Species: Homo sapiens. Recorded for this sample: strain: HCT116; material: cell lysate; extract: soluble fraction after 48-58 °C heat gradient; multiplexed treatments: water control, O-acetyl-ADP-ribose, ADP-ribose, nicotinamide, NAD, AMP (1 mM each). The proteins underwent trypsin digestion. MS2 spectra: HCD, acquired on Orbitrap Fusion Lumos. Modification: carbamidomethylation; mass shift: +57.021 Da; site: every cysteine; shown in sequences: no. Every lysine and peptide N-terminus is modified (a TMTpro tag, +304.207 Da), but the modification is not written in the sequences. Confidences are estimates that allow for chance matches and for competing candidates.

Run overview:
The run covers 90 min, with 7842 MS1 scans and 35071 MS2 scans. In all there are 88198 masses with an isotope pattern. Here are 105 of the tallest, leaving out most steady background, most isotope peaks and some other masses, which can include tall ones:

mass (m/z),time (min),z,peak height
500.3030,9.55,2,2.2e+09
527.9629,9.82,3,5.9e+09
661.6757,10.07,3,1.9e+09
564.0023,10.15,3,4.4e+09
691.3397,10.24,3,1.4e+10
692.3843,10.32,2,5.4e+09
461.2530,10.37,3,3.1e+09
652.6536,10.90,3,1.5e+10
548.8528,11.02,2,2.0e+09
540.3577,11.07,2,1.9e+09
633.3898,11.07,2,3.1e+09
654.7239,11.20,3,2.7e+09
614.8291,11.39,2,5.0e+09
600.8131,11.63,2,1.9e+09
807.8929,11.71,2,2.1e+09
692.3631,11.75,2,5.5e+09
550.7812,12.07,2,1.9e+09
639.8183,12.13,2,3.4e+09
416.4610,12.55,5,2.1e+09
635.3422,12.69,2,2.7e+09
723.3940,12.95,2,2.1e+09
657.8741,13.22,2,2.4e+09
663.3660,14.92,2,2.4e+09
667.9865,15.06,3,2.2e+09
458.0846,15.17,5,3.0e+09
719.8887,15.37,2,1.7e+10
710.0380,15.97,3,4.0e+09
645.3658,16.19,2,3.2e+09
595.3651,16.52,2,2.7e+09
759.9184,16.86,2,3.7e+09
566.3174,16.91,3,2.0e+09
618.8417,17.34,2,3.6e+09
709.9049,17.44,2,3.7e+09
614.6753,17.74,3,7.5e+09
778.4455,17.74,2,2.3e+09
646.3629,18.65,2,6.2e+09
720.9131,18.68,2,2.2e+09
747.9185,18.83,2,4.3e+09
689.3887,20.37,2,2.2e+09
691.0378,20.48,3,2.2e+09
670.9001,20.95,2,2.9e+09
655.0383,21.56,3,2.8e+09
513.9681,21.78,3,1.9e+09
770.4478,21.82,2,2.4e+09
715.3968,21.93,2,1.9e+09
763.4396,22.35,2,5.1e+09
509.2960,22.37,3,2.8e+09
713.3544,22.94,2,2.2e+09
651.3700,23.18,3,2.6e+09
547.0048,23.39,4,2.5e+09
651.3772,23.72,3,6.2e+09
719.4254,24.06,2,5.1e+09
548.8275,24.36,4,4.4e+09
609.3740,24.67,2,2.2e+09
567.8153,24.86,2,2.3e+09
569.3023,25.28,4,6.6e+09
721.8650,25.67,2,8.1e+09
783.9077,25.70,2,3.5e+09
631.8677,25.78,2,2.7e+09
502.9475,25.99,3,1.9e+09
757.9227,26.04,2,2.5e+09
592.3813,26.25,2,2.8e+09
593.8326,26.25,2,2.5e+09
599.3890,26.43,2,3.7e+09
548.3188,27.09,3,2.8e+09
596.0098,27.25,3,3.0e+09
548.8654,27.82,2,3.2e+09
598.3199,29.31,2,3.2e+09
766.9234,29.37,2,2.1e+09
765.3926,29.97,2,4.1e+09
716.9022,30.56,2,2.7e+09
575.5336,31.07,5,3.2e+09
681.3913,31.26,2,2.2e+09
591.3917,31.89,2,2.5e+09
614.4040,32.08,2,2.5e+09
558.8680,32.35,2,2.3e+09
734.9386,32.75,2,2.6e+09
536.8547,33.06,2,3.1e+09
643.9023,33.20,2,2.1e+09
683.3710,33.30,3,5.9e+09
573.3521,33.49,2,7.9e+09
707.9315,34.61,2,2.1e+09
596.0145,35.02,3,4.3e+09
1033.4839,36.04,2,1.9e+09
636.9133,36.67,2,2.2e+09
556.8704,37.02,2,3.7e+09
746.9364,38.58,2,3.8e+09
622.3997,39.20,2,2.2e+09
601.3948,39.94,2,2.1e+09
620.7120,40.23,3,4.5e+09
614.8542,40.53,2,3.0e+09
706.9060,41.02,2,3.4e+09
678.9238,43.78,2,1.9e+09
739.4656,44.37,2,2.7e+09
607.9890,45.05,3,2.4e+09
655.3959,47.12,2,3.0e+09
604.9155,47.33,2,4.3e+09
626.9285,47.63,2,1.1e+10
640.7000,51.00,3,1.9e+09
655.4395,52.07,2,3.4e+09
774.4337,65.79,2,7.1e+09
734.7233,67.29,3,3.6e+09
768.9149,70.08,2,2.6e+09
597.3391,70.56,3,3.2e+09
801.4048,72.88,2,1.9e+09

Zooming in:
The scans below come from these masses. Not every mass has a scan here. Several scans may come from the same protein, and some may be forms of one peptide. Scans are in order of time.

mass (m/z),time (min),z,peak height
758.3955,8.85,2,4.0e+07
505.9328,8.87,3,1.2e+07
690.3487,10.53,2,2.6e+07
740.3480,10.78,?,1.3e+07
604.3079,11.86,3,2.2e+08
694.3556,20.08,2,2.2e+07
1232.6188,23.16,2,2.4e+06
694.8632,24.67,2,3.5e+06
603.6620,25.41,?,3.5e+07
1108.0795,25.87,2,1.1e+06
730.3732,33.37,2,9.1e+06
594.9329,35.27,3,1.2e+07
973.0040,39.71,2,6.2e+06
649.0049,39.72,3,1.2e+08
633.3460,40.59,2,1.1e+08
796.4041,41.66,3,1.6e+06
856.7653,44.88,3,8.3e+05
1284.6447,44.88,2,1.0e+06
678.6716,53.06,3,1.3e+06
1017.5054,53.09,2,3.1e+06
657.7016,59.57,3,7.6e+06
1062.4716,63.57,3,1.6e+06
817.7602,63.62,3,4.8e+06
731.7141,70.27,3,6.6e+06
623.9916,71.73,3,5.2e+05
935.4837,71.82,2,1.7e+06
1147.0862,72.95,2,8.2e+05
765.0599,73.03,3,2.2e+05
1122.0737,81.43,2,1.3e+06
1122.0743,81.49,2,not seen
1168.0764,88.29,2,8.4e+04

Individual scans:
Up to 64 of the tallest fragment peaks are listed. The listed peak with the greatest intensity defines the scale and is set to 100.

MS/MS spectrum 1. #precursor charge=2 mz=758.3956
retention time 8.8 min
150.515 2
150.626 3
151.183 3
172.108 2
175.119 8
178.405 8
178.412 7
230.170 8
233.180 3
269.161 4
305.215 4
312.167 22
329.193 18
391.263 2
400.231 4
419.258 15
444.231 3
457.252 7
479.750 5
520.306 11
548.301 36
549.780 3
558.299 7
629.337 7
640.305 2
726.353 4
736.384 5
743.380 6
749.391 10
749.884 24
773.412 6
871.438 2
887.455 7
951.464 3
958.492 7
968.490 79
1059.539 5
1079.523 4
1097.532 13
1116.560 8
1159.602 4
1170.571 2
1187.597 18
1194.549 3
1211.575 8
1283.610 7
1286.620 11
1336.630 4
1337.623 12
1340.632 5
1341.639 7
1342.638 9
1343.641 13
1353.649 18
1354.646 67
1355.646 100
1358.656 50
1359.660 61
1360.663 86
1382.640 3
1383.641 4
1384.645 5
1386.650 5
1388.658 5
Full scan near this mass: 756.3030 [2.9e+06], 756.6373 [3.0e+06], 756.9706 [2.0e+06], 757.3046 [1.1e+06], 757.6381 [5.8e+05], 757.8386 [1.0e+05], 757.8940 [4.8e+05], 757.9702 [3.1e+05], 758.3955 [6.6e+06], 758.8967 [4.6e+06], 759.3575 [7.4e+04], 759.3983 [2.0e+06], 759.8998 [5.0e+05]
Possible sequences:
  NEPQNATGAPGR (very strong)
Annotated peaks: [(175.12, "y1"), (305.22, "cleaved tag"), (312.17, "y3-17"), (329.19, "y3"), (391.26, "a1"), (400.23, "y4"), (419.26, "b1"), (457.25, "y5"), (520.31, "a2"), (548.30, "b2"), (558.30, "y6"), (629.34, "y7"), (726.35, "y8-17"), (743.38, "y8"), (749.39, "prec-18^2"), (749.88, "prec-17^2"), (773.41, "b4"), (871.44, "y9"), (887.46, "b5"), (951.46, "y10-17"), (958.49, "b6"), (968.49, "y10"), (1059.54, "b7"), (1079.52, "y11-18"), (1097.53, "y11"), (1116.56, "b8"), (1159.60, "a9"), (1170.57, "b9-17"), (1187.60, "b9")]

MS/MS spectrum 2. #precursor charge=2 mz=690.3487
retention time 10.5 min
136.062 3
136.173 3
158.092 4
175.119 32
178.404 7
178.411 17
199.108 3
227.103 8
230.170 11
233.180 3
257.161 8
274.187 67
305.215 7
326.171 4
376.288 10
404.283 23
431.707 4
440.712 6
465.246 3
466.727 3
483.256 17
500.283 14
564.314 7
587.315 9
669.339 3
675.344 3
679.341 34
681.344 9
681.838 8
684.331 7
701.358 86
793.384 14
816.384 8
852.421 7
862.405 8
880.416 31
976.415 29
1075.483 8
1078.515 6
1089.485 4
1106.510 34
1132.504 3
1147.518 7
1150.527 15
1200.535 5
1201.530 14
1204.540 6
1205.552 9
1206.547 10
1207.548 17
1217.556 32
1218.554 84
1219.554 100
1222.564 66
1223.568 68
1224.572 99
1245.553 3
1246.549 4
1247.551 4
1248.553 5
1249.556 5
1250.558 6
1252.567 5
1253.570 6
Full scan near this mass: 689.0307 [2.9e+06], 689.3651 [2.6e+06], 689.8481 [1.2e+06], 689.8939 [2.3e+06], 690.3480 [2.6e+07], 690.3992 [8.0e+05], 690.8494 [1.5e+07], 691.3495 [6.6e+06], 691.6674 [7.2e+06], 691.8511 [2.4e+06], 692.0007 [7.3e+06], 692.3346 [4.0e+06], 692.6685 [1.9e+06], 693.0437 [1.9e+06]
Possible sequences:
  VCDNSPEVR (very strong)
Annotated peaks: [(158.09, "y1-17"), (175.12, "y1"), (199.11, "internal PE-28"), (227.10, "internal PE"), (257.16, "y2-17"), (274.19, "y2"), (305.22, "cleaved tag"), (326.17, "internal PEV"), (376.29, "a1"), (404.28, "b1"), (483.26, "y4-17"), (500.28, "y4"), (564.31, "b2"), (587.32, "y5"), (679.34, "b3"), (681.34, "prec-18^2"), (681.84, "prec-17^2"), (684.33, "y6-17"), (701.36, "y6"), (793.38, "b4"), (816.38, "y7"), (852.42, "a5"), (862.41, "b5-18"), (880.42, "b5"), (976.42, "y8"), (1078.52, "a7"), (1089.49, "b7-17"), (1106.51, "b7")]

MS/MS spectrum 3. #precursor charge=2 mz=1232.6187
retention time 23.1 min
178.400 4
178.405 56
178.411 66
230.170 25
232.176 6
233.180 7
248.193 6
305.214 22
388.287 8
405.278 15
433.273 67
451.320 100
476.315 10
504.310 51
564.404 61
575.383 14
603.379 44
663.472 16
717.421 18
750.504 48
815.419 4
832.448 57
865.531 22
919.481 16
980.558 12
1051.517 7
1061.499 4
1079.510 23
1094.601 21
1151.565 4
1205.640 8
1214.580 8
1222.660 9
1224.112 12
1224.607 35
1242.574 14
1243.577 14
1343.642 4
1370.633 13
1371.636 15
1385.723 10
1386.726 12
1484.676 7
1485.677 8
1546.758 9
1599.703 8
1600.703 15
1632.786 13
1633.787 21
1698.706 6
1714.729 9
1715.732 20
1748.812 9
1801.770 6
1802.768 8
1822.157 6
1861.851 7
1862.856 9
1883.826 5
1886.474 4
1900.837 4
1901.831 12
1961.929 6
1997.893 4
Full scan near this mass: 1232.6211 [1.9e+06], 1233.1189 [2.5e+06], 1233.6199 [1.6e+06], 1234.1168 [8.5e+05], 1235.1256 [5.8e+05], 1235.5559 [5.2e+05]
Possible sequences:
  QAVNDSCYQNDDSVLK (very strong)
Annotated peaks: [(305.21, "cleaved tag"), (405.28, "a1"), (433.27, "b1"), (451.32, "y1"), (476.32, "a2"), (504.31, "b2"), (564.40, "y2"), (575.38, "a3"), (603.38, "b3"), (663.47, "y3"), (717.42, "b4"), (750.50, "y4"), (815.42, "b5-17"), (832.45, "b5"), (865.53, "y5"), (919.48, "b6"), (980.56, "y6"), (1051.52, "a7"), (1061.50, "b7-18"), (1079.51, "b7"), (1094.60, "y7"), (1205.64, "y8-17"), (1214.58, "a8"), (1222.66, "y8"), (1224.11, "prec-17^2"), (1242.57, "b8"), (1243.58, "b8 iso1"), (1370.63, "b9"), (1371.64, "b9 iso1"), (1385.72, "y9"), (1386.73, "y9 iso1"), (1484.68, "b10"), (1485.68, "b10 iso1"), (1599.70, "b11"), (1600.70, "b11 iso1"), (1632.79, "y11"), (1633.79, "y11 iso1"), (1714.73, "b12"), (1801.77, "b13"), (1802.77, "b13 iso1"), (1861.85, "y13"), (1862.86, "y13 iso1"), (1900.84, "b14")]

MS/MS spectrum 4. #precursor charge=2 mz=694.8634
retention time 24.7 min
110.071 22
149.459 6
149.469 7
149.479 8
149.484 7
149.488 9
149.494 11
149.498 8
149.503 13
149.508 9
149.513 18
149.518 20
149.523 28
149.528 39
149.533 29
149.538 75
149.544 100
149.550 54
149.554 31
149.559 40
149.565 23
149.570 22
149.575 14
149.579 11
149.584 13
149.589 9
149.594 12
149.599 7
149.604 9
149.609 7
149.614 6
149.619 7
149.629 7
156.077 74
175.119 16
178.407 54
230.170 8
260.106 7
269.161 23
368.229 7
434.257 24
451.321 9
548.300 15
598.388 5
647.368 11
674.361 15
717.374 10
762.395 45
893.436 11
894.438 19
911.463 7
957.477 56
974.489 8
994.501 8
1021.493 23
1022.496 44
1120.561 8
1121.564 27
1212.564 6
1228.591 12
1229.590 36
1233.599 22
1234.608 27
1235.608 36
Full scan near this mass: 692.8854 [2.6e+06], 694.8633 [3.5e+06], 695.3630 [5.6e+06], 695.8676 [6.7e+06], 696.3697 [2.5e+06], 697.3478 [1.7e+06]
Possible sequences:
  NEVDMQVLH (very strong)
Annotated peaks: [(110.07, "imm. H"), (156.08, "y1"), (269.16, "y2"), (368.23, "y3"), (548.30, "b2"), (647.37, "b3"), (762.40, "b4"), (893.44, "b5"), (1021.49, "b6"), (1120.56, "b7")]

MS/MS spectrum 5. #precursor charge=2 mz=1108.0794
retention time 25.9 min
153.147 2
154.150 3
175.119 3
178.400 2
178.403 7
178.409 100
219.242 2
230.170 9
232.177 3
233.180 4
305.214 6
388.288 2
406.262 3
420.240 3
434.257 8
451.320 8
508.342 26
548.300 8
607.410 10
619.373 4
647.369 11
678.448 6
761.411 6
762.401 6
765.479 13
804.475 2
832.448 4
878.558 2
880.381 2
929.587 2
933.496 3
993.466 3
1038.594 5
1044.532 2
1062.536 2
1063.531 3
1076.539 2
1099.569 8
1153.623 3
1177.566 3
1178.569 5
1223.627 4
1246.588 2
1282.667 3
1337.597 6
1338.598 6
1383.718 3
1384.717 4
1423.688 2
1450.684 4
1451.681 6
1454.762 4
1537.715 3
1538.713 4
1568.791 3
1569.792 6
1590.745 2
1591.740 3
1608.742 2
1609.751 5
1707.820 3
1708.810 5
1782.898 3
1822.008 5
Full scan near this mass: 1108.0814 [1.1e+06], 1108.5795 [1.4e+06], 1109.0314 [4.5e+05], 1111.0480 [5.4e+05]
Possible sequences:
  ENVNATEN(deam)CISAVGK (very strong)
Annotated peaks: [(305.21, "cleaved tag"), (406.26, "a1"), (434.26, "b1"), (451.32, "y1"), (508.34, "y2"), (548.30, "b2"), (607.41, "y3"), (619.37, "a3"), (647.37, "b3"), (678.45, "y4"), (761.41, "b4"), (765.48, "y5"), (832.45, "b5"), (878.56, "y6"), (933.50, "b6"), (1038.59, "y7"), (1044.53, "b7-18"), (1062.54, "b7"), (1099.57, "prec-17^2"), (1153.62, "y8"), (1177.57, "b8"), (1282.67, "y9"), (1337.60, "b9"), (1338.60, "b9 iso1"), (1383.72, "y10"), (1384.72, "y10 iso1"), (1450.68, "b10"), (1451.68, "b10 iso1"), (1537.72, "b11"), (1538.71, "b11 iso1"), (1568.79, "y12"), (1590.75, "b12-18"), (1591.74, "b12-18 iso1"), (1608.74, "b12"), (1707.82, "b13"), (1708.81, "b13 iso1")]

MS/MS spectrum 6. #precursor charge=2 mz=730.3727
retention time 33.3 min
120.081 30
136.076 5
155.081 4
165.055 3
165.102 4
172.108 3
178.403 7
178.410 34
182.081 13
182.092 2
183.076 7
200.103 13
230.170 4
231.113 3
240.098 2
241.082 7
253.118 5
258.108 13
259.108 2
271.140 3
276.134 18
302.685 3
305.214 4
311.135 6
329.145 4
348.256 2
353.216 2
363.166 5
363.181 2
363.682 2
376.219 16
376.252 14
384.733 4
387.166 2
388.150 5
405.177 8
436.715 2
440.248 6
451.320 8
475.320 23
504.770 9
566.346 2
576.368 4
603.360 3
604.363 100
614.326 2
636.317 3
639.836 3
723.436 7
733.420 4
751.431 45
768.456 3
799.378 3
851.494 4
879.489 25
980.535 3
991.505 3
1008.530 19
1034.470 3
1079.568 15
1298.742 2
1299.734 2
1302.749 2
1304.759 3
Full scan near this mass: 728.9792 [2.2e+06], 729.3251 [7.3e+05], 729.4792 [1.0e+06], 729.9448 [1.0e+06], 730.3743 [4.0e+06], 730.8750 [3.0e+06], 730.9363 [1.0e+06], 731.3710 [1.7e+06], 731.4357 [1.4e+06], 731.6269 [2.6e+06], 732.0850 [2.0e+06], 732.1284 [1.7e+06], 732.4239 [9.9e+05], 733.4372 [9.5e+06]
Possible sequences:
  AVEFQEAQAY (very strong)
Annotated peaks: [(120.08, "imm. F"), (136.08, "imm. Y"), (172.11, "internal AQ-28"), (182.08, "y1"), (200.10, "internal AQ"), (240.10, "internal QE-18"), (253.12, "y2"), (258.11, "internal QE"), (271.14, "internal AQA"), (276.13, "internal FQ"), (305.21, "cleaved tag"), (311.14, "internal QEA-18"), (329.15, "internal QEA"), (348.26, "a1"), (363.17, "y3-18"), (376.25, "b1"), (387.17, "internal EFQ-18"), (405.18, "internal EFQ"), (475.32, "b2"), (576.37, "a3"), (604.36, "b3"), (723.44, "a4"), (733.42, "b4-18"), (751.43, "b4"), (851.49, "a5"), (879.49, "b5"), (980.54, "a6"), (991.51, "b6-17"), (1008.53, "b6"), (1079.57, "b7")]

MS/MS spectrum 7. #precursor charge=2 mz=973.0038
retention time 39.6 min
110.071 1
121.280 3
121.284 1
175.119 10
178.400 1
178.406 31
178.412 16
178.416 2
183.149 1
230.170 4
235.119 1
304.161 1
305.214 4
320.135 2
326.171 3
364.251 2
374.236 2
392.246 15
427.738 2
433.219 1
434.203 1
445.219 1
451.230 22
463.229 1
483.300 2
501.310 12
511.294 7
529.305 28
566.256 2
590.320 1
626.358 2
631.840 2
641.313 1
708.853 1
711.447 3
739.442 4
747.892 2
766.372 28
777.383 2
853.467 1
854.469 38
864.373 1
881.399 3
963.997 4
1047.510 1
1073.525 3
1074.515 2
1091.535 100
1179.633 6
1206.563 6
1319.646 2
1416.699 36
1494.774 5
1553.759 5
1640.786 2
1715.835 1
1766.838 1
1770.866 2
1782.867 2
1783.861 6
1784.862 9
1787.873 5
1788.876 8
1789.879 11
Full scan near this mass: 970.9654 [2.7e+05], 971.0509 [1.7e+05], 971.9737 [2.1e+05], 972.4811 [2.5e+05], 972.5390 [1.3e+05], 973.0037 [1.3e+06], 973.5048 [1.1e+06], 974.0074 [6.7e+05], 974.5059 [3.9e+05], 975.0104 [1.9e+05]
Possible sequences:
  SHPLDPIDTVDFER (very strong)
Annotated peaks: [(110.07, "imm. H"), (175.12, "y1"), (235.12, "internal HP"), (304.16, "y2"), (305.21, "cleaved tag"), (326.17, "internal PLD"), (364.25, "a1"), (392.25, "b1"), (433.22, "y3-18"), (434.20, "y3-17"), (451.23, "y3"), (463.23, "internal HPLD"), (501.31, "a2"), (511.29, "b2-18"), (529.31, "b2"), (566.26, "y4"), (590.32, "b8^2"), (626.36, "b3"), (631.84, "b9-18^2"), (641.31, "internal PIDTVD"), (708.85, "y12^2"), (711.45, "a4"), (739.44, "b4"), (747.89, "b11^2"), (766.37, "y6"), (777.38, "y13^2"), (854.47, "b5"), (864.37, "y7-17"), (881.40, "y7"), (964.00, "prec-18^2"), (1073.53, "y9-18"), (1074.52, "y9-17"), (1091.54, "y9"), (1179.63, "b8"), (1206.56, "y10"), (1319.65, "y11"), (1416.70, "y12"), (1494.77, "b11"), (1553.76, "y13")]

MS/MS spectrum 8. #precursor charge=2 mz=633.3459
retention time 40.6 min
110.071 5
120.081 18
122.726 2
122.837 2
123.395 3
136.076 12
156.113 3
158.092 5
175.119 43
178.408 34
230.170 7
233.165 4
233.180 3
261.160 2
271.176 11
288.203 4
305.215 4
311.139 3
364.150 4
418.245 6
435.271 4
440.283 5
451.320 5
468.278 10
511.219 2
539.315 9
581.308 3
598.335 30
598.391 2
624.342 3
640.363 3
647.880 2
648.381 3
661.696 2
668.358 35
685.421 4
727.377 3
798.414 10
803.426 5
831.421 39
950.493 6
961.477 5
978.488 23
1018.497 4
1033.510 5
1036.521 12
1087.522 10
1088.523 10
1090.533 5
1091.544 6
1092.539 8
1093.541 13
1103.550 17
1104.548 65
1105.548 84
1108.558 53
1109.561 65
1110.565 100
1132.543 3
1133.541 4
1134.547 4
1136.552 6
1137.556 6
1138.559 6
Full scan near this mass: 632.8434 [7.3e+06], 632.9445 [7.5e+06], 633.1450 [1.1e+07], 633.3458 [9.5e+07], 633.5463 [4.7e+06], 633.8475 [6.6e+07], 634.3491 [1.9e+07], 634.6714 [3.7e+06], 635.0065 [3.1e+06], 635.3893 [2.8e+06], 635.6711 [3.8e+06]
Possible sequences:
  YAEYFLR (very strong)
Annotated peaks: [(120.08, "imm. F"), (136.08, "imm. Y"), (158.09, "y1-17"), (175.12, "y1"), (271.18, "y2-17"), (288.20, "y2"), (305.22, "cleaved tag"), (364.15, "internal AEY"), (418.25, "y3-17"), (435.27, "y3"), (440.28, "a1"), (468.28, "b1"), (511.22, "internal AEYF"), (539.32, "b2"), (581.31, "y4-17"), (598.34, "y4"), (624.34, "prec-18^2"), (640.36, "a3"), (668.36, "b3"), (727.38, "y5"), (798.41, "y6"), (803.43, "a4"), (831.42, "b4"), (950.49, "a5"), (978.49, "b5")]

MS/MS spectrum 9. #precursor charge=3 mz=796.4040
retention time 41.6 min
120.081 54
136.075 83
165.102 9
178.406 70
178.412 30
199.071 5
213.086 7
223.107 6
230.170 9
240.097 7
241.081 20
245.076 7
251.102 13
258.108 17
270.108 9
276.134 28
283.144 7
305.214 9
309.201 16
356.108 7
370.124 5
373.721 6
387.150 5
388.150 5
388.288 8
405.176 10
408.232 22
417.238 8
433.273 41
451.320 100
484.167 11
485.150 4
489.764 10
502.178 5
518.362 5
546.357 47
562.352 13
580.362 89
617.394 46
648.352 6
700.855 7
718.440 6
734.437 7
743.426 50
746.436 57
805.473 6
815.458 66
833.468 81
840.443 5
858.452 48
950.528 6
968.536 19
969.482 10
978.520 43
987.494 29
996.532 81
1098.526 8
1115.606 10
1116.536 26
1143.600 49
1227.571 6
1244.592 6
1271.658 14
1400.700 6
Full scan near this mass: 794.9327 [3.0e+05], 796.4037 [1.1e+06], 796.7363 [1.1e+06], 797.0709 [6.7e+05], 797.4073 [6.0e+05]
Possible sequences:
  QIAESYFQEEDYEK (very strong)
Annotated peaks: [(120.08, "imm. F"), (136.08, "imm. Y"), (223.11, "internal SY-28"), (240.10, "internal QE-18"), (245.08, "internal ED"), (251.10, "internal SY"), (258.11, "internal QE"), (276.13, "internal FQ"), (305.21, "cleaved tag"), (387.15, "internal QEE"), (405.18, "internal FQE"), (433.27, "b1"), (451.32, "y1"), (502.18, "internal QEED"), (518.36, "a2"), (546.36, "b2"), (562.35, "y2-18"), (580.36, "y2"), (617.39, "b3"), (718.44, "a4"), (743.43, "y3"), (746.44, "b4"), (805.47, "a5"), (815.46, "b5-18"), (833.47, "b5"), (840.44, "y4-18"), (858.45, "y4"), (968.54, "a6"), (969.48, "y5-18"), (978.52, "b6-18"), (987.49, "y5"), (996.53, "b6"), (1098.53, "y6-18"), (1115.61, "a7"), (1116.54, "y6"), (1143.60, "b7"), (1227.57, "y7-17"), (1244.59, "y7"), (1271.66, "b8"), (1400.70, "b9")]

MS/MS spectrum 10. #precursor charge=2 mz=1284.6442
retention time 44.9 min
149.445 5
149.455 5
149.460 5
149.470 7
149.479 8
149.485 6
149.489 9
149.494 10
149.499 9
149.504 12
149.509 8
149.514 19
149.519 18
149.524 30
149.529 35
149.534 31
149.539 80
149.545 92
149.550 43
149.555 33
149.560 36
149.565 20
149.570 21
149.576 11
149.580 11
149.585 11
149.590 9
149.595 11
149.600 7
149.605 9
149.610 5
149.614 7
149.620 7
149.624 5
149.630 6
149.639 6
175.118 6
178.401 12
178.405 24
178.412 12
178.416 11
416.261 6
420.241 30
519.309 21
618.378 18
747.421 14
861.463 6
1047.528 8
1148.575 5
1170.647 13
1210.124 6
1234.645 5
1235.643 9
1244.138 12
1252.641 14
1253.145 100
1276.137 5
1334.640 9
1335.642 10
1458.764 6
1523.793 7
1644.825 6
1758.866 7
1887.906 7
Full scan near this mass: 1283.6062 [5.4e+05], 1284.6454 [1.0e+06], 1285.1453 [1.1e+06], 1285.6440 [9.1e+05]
Possible sequences:
  DVVENGETADQTLSLM(ox)EQLR (strong)
Annotated peaks: [(175.12, "y1"), (416.26, "y3"), (420.24, "b1"), (519.31, "b2"), (618.38, "b3"), (747.42, "b4"), (861.46, "b5"), (1047.53, "b7"), (1148.58, "b8"), (1170.65, "y10-64"), (1234.65, "y10"), (1252.64, "prec-64^2"), (1276.14, "prec-17^2"), (1334.64, "b10"), (1335.64, "b10 iso1")]

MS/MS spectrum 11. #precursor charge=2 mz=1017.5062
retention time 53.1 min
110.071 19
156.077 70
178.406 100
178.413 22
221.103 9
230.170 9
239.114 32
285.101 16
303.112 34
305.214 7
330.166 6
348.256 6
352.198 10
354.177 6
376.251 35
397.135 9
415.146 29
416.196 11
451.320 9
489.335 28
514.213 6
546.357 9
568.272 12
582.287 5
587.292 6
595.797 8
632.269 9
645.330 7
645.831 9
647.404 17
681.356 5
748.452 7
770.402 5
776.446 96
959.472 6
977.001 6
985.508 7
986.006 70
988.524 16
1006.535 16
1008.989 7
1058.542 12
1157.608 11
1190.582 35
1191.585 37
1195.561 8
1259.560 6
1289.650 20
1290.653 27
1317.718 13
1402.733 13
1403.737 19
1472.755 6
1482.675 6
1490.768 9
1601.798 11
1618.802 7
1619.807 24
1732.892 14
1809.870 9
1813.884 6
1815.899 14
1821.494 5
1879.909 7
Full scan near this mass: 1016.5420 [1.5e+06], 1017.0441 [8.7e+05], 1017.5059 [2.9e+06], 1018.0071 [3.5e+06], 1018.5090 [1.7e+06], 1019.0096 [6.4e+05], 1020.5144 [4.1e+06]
Possible sequences:
  AIGTEPDSDVLSEIM(ox)H (very strong)
Annotated peaks: [(110.07, "imm. H"), (156.08, "y1"), (239.11, "y2-64"), (285.10, "y2-18"), (303.11, "y2"), (305.21, "cleaved tag"), (330.17, "internal LSE"), (348.26, "a1"), (352.20, "y3-64"), (376.25, "b1"), (415.15, "internal PDSD"), (416.20, "y3"), (489.34, "b2"), (514.21, "internal PDSDV"), (546.36, "b3"), (568.27, "y5-64"), (632.27, "y5"), (647.40, "b4"), (681.36, "y6-64"), (748.45, "a5"), (776.45, "b5"), (985.51, "prec-64^2"), (988.52, "b7"), (1008.99, "prec-17^2"), (1190.58, "b9"), (1191.59, "b9 iso1"), (1289.65, "b10"), (1290.65, "b10 iso1"), (1402.73, "b11"), (1403.74, "b11 iso1"), (1618.80, "b13")]

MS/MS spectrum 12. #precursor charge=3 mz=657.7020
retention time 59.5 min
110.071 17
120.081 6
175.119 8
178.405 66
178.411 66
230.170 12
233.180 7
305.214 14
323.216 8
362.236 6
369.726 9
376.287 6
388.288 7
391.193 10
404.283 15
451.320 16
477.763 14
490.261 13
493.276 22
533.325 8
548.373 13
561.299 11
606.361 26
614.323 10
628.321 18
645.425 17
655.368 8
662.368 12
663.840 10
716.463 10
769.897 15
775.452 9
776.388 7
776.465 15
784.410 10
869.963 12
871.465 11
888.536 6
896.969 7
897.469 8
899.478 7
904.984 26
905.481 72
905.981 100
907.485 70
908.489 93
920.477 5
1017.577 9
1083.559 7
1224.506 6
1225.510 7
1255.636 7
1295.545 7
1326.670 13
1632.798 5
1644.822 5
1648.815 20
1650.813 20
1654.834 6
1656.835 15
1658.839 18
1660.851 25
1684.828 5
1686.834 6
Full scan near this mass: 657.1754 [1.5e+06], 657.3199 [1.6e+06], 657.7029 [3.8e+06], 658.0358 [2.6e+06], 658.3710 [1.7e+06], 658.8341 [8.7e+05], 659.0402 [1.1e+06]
Possible sequences:
  VEELIESEAPPK, carrying a sodium ion in place of a proton (+21.982 Da) at an undetermined site (strong)
Annotated peaks: [(305.21, "cleaved tag"), (323.22, "y3^2"), (376.29, "a1"), (404.28, "b1"), (451.32, "y1"), (477.76, "y6^2"), (533.33, "b2"), (548.37, "y2"), (645.43, "y3"), (655.37, "y9^2"), (662.37, "b3"), (716.46, "y4"), (775.45, "b4"), (784.41, "y11^2"), (888.54, "b5"), (1017.58, "b6"), (1083.56, "y7"), (1255.64, "b8"), (1326.67, "b9")]

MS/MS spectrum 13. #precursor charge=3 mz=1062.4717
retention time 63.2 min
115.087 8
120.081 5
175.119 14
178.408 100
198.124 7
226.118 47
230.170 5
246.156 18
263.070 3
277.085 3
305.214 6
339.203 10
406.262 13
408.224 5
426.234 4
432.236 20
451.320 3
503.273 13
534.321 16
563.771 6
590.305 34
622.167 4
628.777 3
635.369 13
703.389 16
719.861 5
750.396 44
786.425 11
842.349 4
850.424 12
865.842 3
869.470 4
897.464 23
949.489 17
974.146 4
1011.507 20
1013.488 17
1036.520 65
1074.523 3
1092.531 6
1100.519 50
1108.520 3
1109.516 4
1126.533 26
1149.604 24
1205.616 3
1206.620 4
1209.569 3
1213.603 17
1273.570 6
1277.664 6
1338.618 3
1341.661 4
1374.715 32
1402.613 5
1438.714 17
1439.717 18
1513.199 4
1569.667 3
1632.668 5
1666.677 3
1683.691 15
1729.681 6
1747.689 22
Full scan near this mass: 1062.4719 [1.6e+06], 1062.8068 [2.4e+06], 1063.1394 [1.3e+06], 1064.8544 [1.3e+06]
Possible sequences:
  TQTDFNDM(ox)EDDDPQISYM(ox)ISAWAR (very strong)
Annotated peaks: [(120.08, "imm. F"), (175.12, "y1"), (198.12, "internal PQ-28"), (226.12, "internal PQ"), (246.16, "y2"), (263.07, "internal DM(ox)"), (277.09, "internal M(ox)E"), (305.21, "cleaved tag"), (339.20, "internal PQI"), (406.26, "b1"), (426.23, "internal PQIS"), (432.24, "y3"), (503.27, "y4"), (534.32, "b2"), (590.31, "y5"), (635.37, "b3"), (703.39, "y6"), (719.86, "y12^2"), (750.40, "b4"), (786.43, "y7-64"), (850.42, "y7"), (869.47, "a5"), (897.46, "b5"), (949.49, "y8-64"), (1011.51, "b6"), (1013.49, "y8"), (1036.52, "y9-64"), (1100.52, "y9"), (1108.52, "b7-18"), (1109.52, "b7-17"), (1126.53, "b7"), (1149.60, "y10-64"), (1209.57, "b8-64"), (1213.60, "y10"), (1273.57, "b8"), (1277.66, "y11-64"), (1338.62, "b9-64"), (1341.66, "y11"), (1374.72, "y12-64"), (1402.61, "b9"), (1438.71, "y12"), (1439.72, "y12 iso1"), (1632.67, "b11"), (1683.69, "b12-64"), (1729.68, "b12-18"), (1747.69, "b12")]

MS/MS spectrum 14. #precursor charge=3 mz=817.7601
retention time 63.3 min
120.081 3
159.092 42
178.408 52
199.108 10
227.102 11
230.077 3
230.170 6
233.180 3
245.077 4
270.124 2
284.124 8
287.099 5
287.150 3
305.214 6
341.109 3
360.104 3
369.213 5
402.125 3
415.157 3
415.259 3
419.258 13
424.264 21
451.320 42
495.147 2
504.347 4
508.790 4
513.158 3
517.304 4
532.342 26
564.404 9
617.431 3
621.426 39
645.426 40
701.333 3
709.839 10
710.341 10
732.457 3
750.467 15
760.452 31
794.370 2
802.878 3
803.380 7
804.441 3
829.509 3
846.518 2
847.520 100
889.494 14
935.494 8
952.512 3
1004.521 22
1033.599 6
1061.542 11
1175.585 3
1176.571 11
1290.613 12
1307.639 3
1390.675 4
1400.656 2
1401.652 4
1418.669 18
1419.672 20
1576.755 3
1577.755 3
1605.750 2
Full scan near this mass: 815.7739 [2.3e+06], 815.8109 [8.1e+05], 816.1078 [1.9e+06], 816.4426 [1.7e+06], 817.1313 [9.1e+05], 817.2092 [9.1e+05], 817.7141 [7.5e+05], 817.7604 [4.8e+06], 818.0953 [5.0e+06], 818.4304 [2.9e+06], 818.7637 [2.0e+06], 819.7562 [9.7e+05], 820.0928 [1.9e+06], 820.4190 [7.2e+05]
Possible sequences:
  NLIDEDGN(deam)NQWPEGLK (weak)
  NLIDEDGNN(deam)QWPEGLK (very weak)
These differ only in where the modification sits.
Annotated peaks, taking the likeliest candidate: [(159.09, "imm. W"), (199.11, "internal PE-28"), (227.10, "internal PE"), (230.08, "internal N(deam)N"), (245.08, "internal DE"), (284.12, "internal PEG"), (287.10, "internal GN(deam)N"), (305.21, "cleaved tag"), (360.10, "internal DED"), (402.13, "internal DGN(deam)N"), (415.16, "internal GN(deam)NQ"), (415.26, "y5-18^2"), (419.26, "b1"), (424.26, "y5^2"), (451.32, "y1"), (504.35, "a2"), (508.79, "y6-17^2"), (517.30, "y6^2"), (532.34, "b2"), (564.40, "y2"), (617.43, "a3"), (621.43, "y3"), (645.43, "b3"), (732.46, "y4-18"), (750.47, "y4"), (760.45, "b4"), (829.51, "y5-18"), (847.52, "y5"), (889.49, "b5"), (1004.52, "b6"), (1033.60, "y6"), (1061.54, "b7"), (1176.57, "b8"), (1290.61, "b9"), (1390.68, "a10"), (1400.66, "b10-18"), (1401.65, "b10-17"), (1418.67, "b10"), (1419.67, "b10 iso1")]

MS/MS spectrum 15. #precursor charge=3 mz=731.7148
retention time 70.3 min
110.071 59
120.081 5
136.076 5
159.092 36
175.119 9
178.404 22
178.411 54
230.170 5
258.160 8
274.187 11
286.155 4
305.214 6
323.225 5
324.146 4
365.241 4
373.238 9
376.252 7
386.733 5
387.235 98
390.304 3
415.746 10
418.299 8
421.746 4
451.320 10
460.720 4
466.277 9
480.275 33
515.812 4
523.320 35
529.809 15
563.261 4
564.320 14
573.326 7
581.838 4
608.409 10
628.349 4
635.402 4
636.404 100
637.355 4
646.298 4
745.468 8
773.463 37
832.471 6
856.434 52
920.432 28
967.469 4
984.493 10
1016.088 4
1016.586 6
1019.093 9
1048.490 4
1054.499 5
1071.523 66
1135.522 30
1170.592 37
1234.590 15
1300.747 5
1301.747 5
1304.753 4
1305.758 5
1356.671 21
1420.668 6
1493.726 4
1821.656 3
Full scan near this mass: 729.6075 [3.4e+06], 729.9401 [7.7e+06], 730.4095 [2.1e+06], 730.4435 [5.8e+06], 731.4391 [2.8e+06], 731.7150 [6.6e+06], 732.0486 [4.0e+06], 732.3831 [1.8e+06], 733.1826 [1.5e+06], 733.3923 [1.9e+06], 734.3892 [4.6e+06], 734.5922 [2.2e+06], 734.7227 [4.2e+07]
Possible sequences:
  AFIHWVSQPLM(ox)CEVR (very strong)
Annotated peaks: [(110.07, "imm. H"), (120.08, "imm. F"), (159.09, "imm. W"), (175.12, "y1"), (258.16, "internal WV-28"), (274.19, "y2"), (286.16, "internal WV"), (305.21, "cleaved tag"), (324.15, "internal HW"), (376.25, "b1"), (387.24, "b4^2"), (460.72, "y7^2"), (480.28, "b5^2"), (523.32, "b2"), (529.81, "b6^2"), (563.26, "y4"), (564.32, "b7-18^2"), (573.33, "b7^2"), (608.41, "a3"), (628.35, "b8-18^2"), (636.40, "b3"), (637.36, "b8^2"), (646.30, "y5-64"), (745.47, "a4"), (773.46, "b4"), (856.43, "y7-64"), (920.43, "y7"), (984.49, "y8-64"), (1048.49, "y8"), (1071.52, "y9-64"), (1135.52, "y9"), (1170.59, "y10-64"), (1234.59, "y10"), (1356.67, "y11-64"), (1420.67, "y11"), (1493.73, "y12-64")]

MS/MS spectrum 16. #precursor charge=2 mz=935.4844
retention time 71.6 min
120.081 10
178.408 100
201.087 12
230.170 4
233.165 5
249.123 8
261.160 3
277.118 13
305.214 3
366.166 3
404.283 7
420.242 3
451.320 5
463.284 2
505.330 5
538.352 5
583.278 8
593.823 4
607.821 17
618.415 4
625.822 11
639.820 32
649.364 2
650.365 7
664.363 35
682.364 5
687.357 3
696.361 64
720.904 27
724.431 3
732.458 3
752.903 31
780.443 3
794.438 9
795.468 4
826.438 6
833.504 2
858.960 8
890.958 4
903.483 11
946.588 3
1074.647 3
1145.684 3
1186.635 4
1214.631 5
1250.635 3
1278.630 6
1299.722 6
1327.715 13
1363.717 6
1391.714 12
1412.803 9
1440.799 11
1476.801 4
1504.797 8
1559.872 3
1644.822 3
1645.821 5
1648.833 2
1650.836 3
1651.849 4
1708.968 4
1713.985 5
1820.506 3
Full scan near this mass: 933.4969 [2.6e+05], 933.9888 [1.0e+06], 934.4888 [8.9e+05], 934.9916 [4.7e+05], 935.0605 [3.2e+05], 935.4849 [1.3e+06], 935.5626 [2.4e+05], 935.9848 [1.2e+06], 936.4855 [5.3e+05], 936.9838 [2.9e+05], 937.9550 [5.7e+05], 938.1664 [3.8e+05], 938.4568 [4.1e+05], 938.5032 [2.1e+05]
Possible sequences:
  DRPM(ox)EESLLLFEA (very strong)
Annotated peaks: [(120.08, "imm. F"), (201.09, "y2-18"), (305.21, "cleaved tag"), (366.17, "y3"), (420.24, "b1"), (583.28, "b7^2"), (639.82, "b8^2"), (687.36, "b9-18^2"), (696.36, "b9^2"), (752.90, "b10^2"), (826.44, "b11^2"), (890.96, "b12^2"), (903.48, "y8-18"), (1214.63, "b8-64"), (1250.64, "a8"), (1278.63, "b8"), (1327.72, "b9-64"), (1363.72, "a9"), (1391.71, "b9"), (1440.80, "b10-64"), (1476.80, "a10"), (1504.80, "b10")]

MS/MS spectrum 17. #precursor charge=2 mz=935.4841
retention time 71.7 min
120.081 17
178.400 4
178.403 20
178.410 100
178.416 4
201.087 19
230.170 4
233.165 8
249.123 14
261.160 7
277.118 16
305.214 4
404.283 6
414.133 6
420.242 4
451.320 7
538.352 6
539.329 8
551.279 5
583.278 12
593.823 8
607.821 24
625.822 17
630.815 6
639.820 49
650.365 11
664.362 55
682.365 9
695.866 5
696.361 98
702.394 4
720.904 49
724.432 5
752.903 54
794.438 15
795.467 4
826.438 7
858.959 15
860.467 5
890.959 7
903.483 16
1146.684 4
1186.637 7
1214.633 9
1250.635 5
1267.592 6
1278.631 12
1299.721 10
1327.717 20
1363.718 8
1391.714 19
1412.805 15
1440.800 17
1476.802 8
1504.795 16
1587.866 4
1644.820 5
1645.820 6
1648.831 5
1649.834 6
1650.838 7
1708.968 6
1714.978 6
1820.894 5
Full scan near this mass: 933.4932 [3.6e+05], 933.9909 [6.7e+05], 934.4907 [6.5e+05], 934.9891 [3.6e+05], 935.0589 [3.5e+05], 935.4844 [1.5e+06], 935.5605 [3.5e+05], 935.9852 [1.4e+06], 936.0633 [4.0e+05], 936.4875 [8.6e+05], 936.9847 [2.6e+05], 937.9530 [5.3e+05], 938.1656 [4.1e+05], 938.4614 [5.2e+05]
Same precursor as scan 16 and at about the same time. The peaks in common include scan 16's b8, b8^2, b9, b9^2, b10, b10^2, b11^2 and b12^2.
Possible sequences:
  DRPM(ox)EESLLLFEA (very strong)
Annotated peaks: [(120.08, "imm. F"), (201.09, "y2-18"), (305.21, "cleaved tag"), (420.24, "b1"), (583.28, "b7^2"), (630.82, "b8-18^2"), (639.82, "b8^2"), (696.36, "b9^2"), (752.90, "b10^2"), (826.44, "b11^2"), (890.96, "b12^2"), (903.48, "y8-18"), (1214.63, "b8-64"), (1250.64, "a8"), (1278.63, "b8"), (1327.72, "b9-64"), (1363.72, "a9"), (1391.71, "b9"), (1440.80, "b10-64"), (1476.80, "a10"), (1504.80, "b10"), (1587.87, "b11-64")]

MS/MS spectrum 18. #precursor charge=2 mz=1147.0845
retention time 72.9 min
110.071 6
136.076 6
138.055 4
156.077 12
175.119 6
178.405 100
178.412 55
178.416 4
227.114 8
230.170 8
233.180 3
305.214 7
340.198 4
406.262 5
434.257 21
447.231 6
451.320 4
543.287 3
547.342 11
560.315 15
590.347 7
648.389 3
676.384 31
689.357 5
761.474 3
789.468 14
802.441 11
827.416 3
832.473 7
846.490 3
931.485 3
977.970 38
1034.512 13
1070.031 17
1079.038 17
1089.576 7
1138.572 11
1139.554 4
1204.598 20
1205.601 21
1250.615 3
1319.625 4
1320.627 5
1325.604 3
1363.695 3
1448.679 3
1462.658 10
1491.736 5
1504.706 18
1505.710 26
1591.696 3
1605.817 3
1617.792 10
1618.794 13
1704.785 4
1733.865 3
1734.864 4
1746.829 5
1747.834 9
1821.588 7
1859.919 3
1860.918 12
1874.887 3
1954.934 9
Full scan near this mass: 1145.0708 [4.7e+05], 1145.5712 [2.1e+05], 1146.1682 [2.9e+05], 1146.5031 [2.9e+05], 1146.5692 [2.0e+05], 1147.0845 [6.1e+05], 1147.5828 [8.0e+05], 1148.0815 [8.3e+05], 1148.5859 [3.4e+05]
Possible sequences:
  ELEIGQDCLELELGQSR (very strong)
Annotated peaks: [(175.12, "y1"), (305.21, "cleaved tag"), (406.26, "a1"), (434.26, "b1"), (447.23, "y4"), (543.29, "y5-17"), (547.34, "b2"), (560.32, "y5"), (648.39, "a3"), (676.38, "b3"), (689.36, "y6"), (761.47, "a4"), (789.47, "b4"), (802.44, "y7"), (846.49, "b5"), (931.49, "y8"), (1089.58, "b7"), (1138.57, "prec-17^2"), (1204.60, "y10"), (1205.60, "y10 iso1"), (1319.63, "y11"), (1320.63, "y11 iso1"), (1491.74, "b10"), (1504.71, "y13"), (1505.71, "y13 iso1"), (1617.79, "y14"), (1618.79, "y14 iso1"), (1733.87, "b12"), (1734.86, "b12 iso1"), (1746.83, "y15"), (1747.83, "y15 iso1"), (1859.92, "y16")]

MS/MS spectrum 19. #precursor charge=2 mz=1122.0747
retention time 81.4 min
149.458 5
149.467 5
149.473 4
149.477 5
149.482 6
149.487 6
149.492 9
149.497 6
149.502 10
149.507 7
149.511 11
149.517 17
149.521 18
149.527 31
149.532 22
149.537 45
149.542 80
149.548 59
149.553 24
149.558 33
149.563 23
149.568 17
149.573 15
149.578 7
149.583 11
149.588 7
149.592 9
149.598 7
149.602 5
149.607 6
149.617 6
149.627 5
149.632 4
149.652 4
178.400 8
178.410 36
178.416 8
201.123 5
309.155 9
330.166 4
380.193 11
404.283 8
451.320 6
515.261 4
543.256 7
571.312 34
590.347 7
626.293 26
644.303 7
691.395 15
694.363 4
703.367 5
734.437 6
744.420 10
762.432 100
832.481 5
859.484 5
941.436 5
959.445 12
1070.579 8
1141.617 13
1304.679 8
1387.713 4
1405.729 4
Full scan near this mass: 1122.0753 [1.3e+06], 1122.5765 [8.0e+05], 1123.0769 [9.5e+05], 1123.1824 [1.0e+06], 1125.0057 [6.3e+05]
Possible sequences:
  VGETAPPNAYTVTDLVEY (very strong)
Annotated peaks: [(404.28, "b1"), (590.35, "b3"), (691.40, "b4"), (734.44, "a5"), (744.42, "b5-18"), (762.43, "b5"), (859.48, "b6"), (1070.58, "b8"), (1141.62, "b9"), (1304.68, "b10"), (1387.71, "b11-18"), (1405.73, "b11")]

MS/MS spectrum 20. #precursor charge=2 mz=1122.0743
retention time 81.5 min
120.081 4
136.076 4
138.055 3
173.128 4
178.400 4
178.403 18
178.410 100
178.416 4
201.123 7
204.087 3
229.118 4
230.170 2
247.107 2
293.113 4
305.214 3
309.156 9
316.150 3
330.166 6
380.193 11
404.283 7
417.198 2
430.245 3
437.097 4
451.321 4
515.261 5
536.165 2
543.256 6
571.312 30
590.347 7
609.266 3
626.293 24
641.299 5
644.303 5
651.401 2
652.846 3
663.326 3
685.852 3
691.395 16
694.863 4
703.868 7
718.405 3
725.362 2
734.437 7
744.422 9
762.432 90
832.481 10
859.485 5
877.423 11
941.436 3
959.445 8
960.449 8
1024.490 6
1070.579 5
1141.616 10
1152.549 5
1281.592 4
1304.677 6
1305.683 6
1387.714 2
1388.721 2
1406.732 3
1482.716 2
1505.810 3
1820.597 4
Same precursor as scan 19 and at about the same time. The peaks in common include that scan's b1, b3, b4, b5, b6, b8, b9 and b10.
Possible sequences:
  VGETAPPNAYTVTDLVEY (strong)
Annotated peaks: [(136.08, "imm. Y"), (293.11, "y2-18"), (305.21, "cleaved tag"), (309.16, "internal PPN"), (316.15, "internal VTD"), (330.17, "internal TDL"), (380.19, "internal APPN"), (404.28, "b1"), (417.20, "internal TVTD"), (543.26, "internal PPNAY"), (590.35, "b3"), (644.30, "internal PPNAYT"), (691.40, "b4"), (734.44, "a5"), (744.42, "b5-18"), (762.43, "b5"), (859.49, "b6"), (1070.58, "b8"), (1141.62, "b9"), (1304.68, "b10"), (1305.68, "b10 iso1"), (1387.71, "b11-18"), (1388.72, "b11-18 iso1")]

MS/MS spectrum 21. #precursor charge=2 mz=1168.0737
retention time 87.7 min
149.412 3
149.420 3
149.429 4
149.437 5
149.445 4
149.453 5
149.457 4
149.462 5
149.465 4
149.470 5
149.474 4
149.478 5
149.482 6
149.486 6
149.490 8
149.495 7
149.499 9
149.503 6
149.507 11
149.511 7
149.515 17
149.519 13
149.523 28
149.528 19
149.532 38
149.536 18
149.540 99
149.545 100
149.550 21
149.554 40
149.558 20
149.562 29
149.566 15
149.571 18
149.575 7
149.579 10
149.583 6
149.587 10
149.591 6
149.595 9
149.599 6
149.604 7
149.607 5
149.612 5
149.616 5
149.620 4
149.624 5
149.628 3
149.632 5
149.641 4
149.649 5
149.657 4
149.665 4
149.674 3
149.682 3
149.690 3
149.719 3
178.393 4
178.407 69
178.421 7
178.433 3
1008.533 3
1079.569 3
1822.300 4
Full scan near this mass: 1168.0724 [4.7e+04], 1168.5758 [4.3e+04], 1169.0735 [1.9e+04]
Possible sequences:
  AVEFQEAQAYADDNSLLF (weak)
Annotated peaks: [(1008.53, "b6"), (1079.57, "b7")]

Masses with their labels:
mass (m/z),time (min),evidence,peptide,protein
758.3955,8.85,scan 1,NEPQNATGAPGR,RAB5C
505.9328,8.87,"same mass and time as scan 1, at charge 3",NEPQNATGAPGR,RAB5C
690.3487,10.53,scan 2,VCDNSPEVR,IPO5
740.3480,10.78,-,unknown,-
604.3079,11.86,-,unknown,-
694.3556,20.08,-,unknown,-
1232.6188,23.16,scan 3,QAVNDSCYQNDDSVLK,IPO5
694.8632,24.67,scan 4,NEVDMQVLH,QARS1
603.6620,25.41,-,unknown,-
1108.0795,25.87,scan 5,ENVNATEN(deam)CISAVGK,IPO5
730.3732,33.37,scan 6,AVEFQEAQAY,RAB5C
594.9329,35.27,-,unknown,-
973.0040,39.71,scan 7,SHPLDPIDTVDFER,QARS1
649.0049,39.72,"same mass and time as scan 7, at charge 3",SHPLDPIDTVDFER,QARS1
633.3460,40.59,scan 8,YAEYFLR,IPO5
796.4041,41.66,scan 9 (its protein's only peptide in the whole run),QIAESYFQEEDYEK,CNST (rests on one peptide)
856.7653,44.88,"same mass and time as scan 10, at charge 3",DVVENGETADQTLSLM(ox)EQLR,QARS1
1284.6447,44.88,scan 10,DVVENGETADQTLSLM(ox)EQLR,QARS1
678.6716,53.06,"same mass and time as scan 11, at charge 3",AIGTEPDSDVLSEIM(ox)H,IPO5
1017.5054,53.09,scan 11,AIGTEPDSDVLSEIM(ox)H,IPO5
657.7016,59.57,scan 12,VEELIESEAPPK + a sodium ion in place of a proton (+21.982 Da) (site open),ARK2N
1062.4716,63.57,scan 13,TQTDFNDM(ox)EDDDPQISYM(ox)ISAWAR,IPO5
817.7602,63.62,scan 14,NLIDEDGN(deam)NQWPEGLK (site uncertain),IPO5
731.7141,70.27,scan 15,AFIHWVSQPLM(ox)CEVR,QARS1
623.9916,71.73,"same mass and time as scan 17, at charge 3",DRPM(ox)EESLLLFEA,QARS1
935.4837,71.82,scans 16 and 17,DRPM(ox)EESLLLFEA,QARS1
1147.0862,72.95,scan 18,ELEIGQDCLELELGQSR,TJAP1
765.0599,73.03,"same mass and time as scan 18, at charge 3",ELEIGQDCLELELGQSR,TJAP1
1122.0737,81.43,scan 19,VGETAPPNAYTVTDLVEY,DDOST
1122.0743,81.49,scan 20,VGETAPPNAYTVTDLVEY,DDOST
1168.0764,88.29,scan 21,AVEFQEAQAYADDNSLLF (uncertain),"RAB5C, if the peptide is right"

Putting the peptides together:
- Scans 1 and 6: 2 peptides of Ras-related protein Rab-5C (RAB5C, P51148). These scans cover residues 143-152 and 185-196 of its 216 residues. Scan 21 may belong here too.
- Scans 2, 3, 5, 8, 11, 13 and 14: 7 peptides of Importin-5 (IPO5, O00410). These scans cover residues 119-134, 223-238, 587-610, 756-771, 902-908, 914-922 and 964-978 of its 1097 residues.
- Scans 4, 7, 10, 15, 16 and 17: 5 peptides of Glutamine--tRNA ligase (QARS1, P47897). These scans cover residues 96-109, 167-175, 206-225, 377-389 and 676-690 of its 775 residues.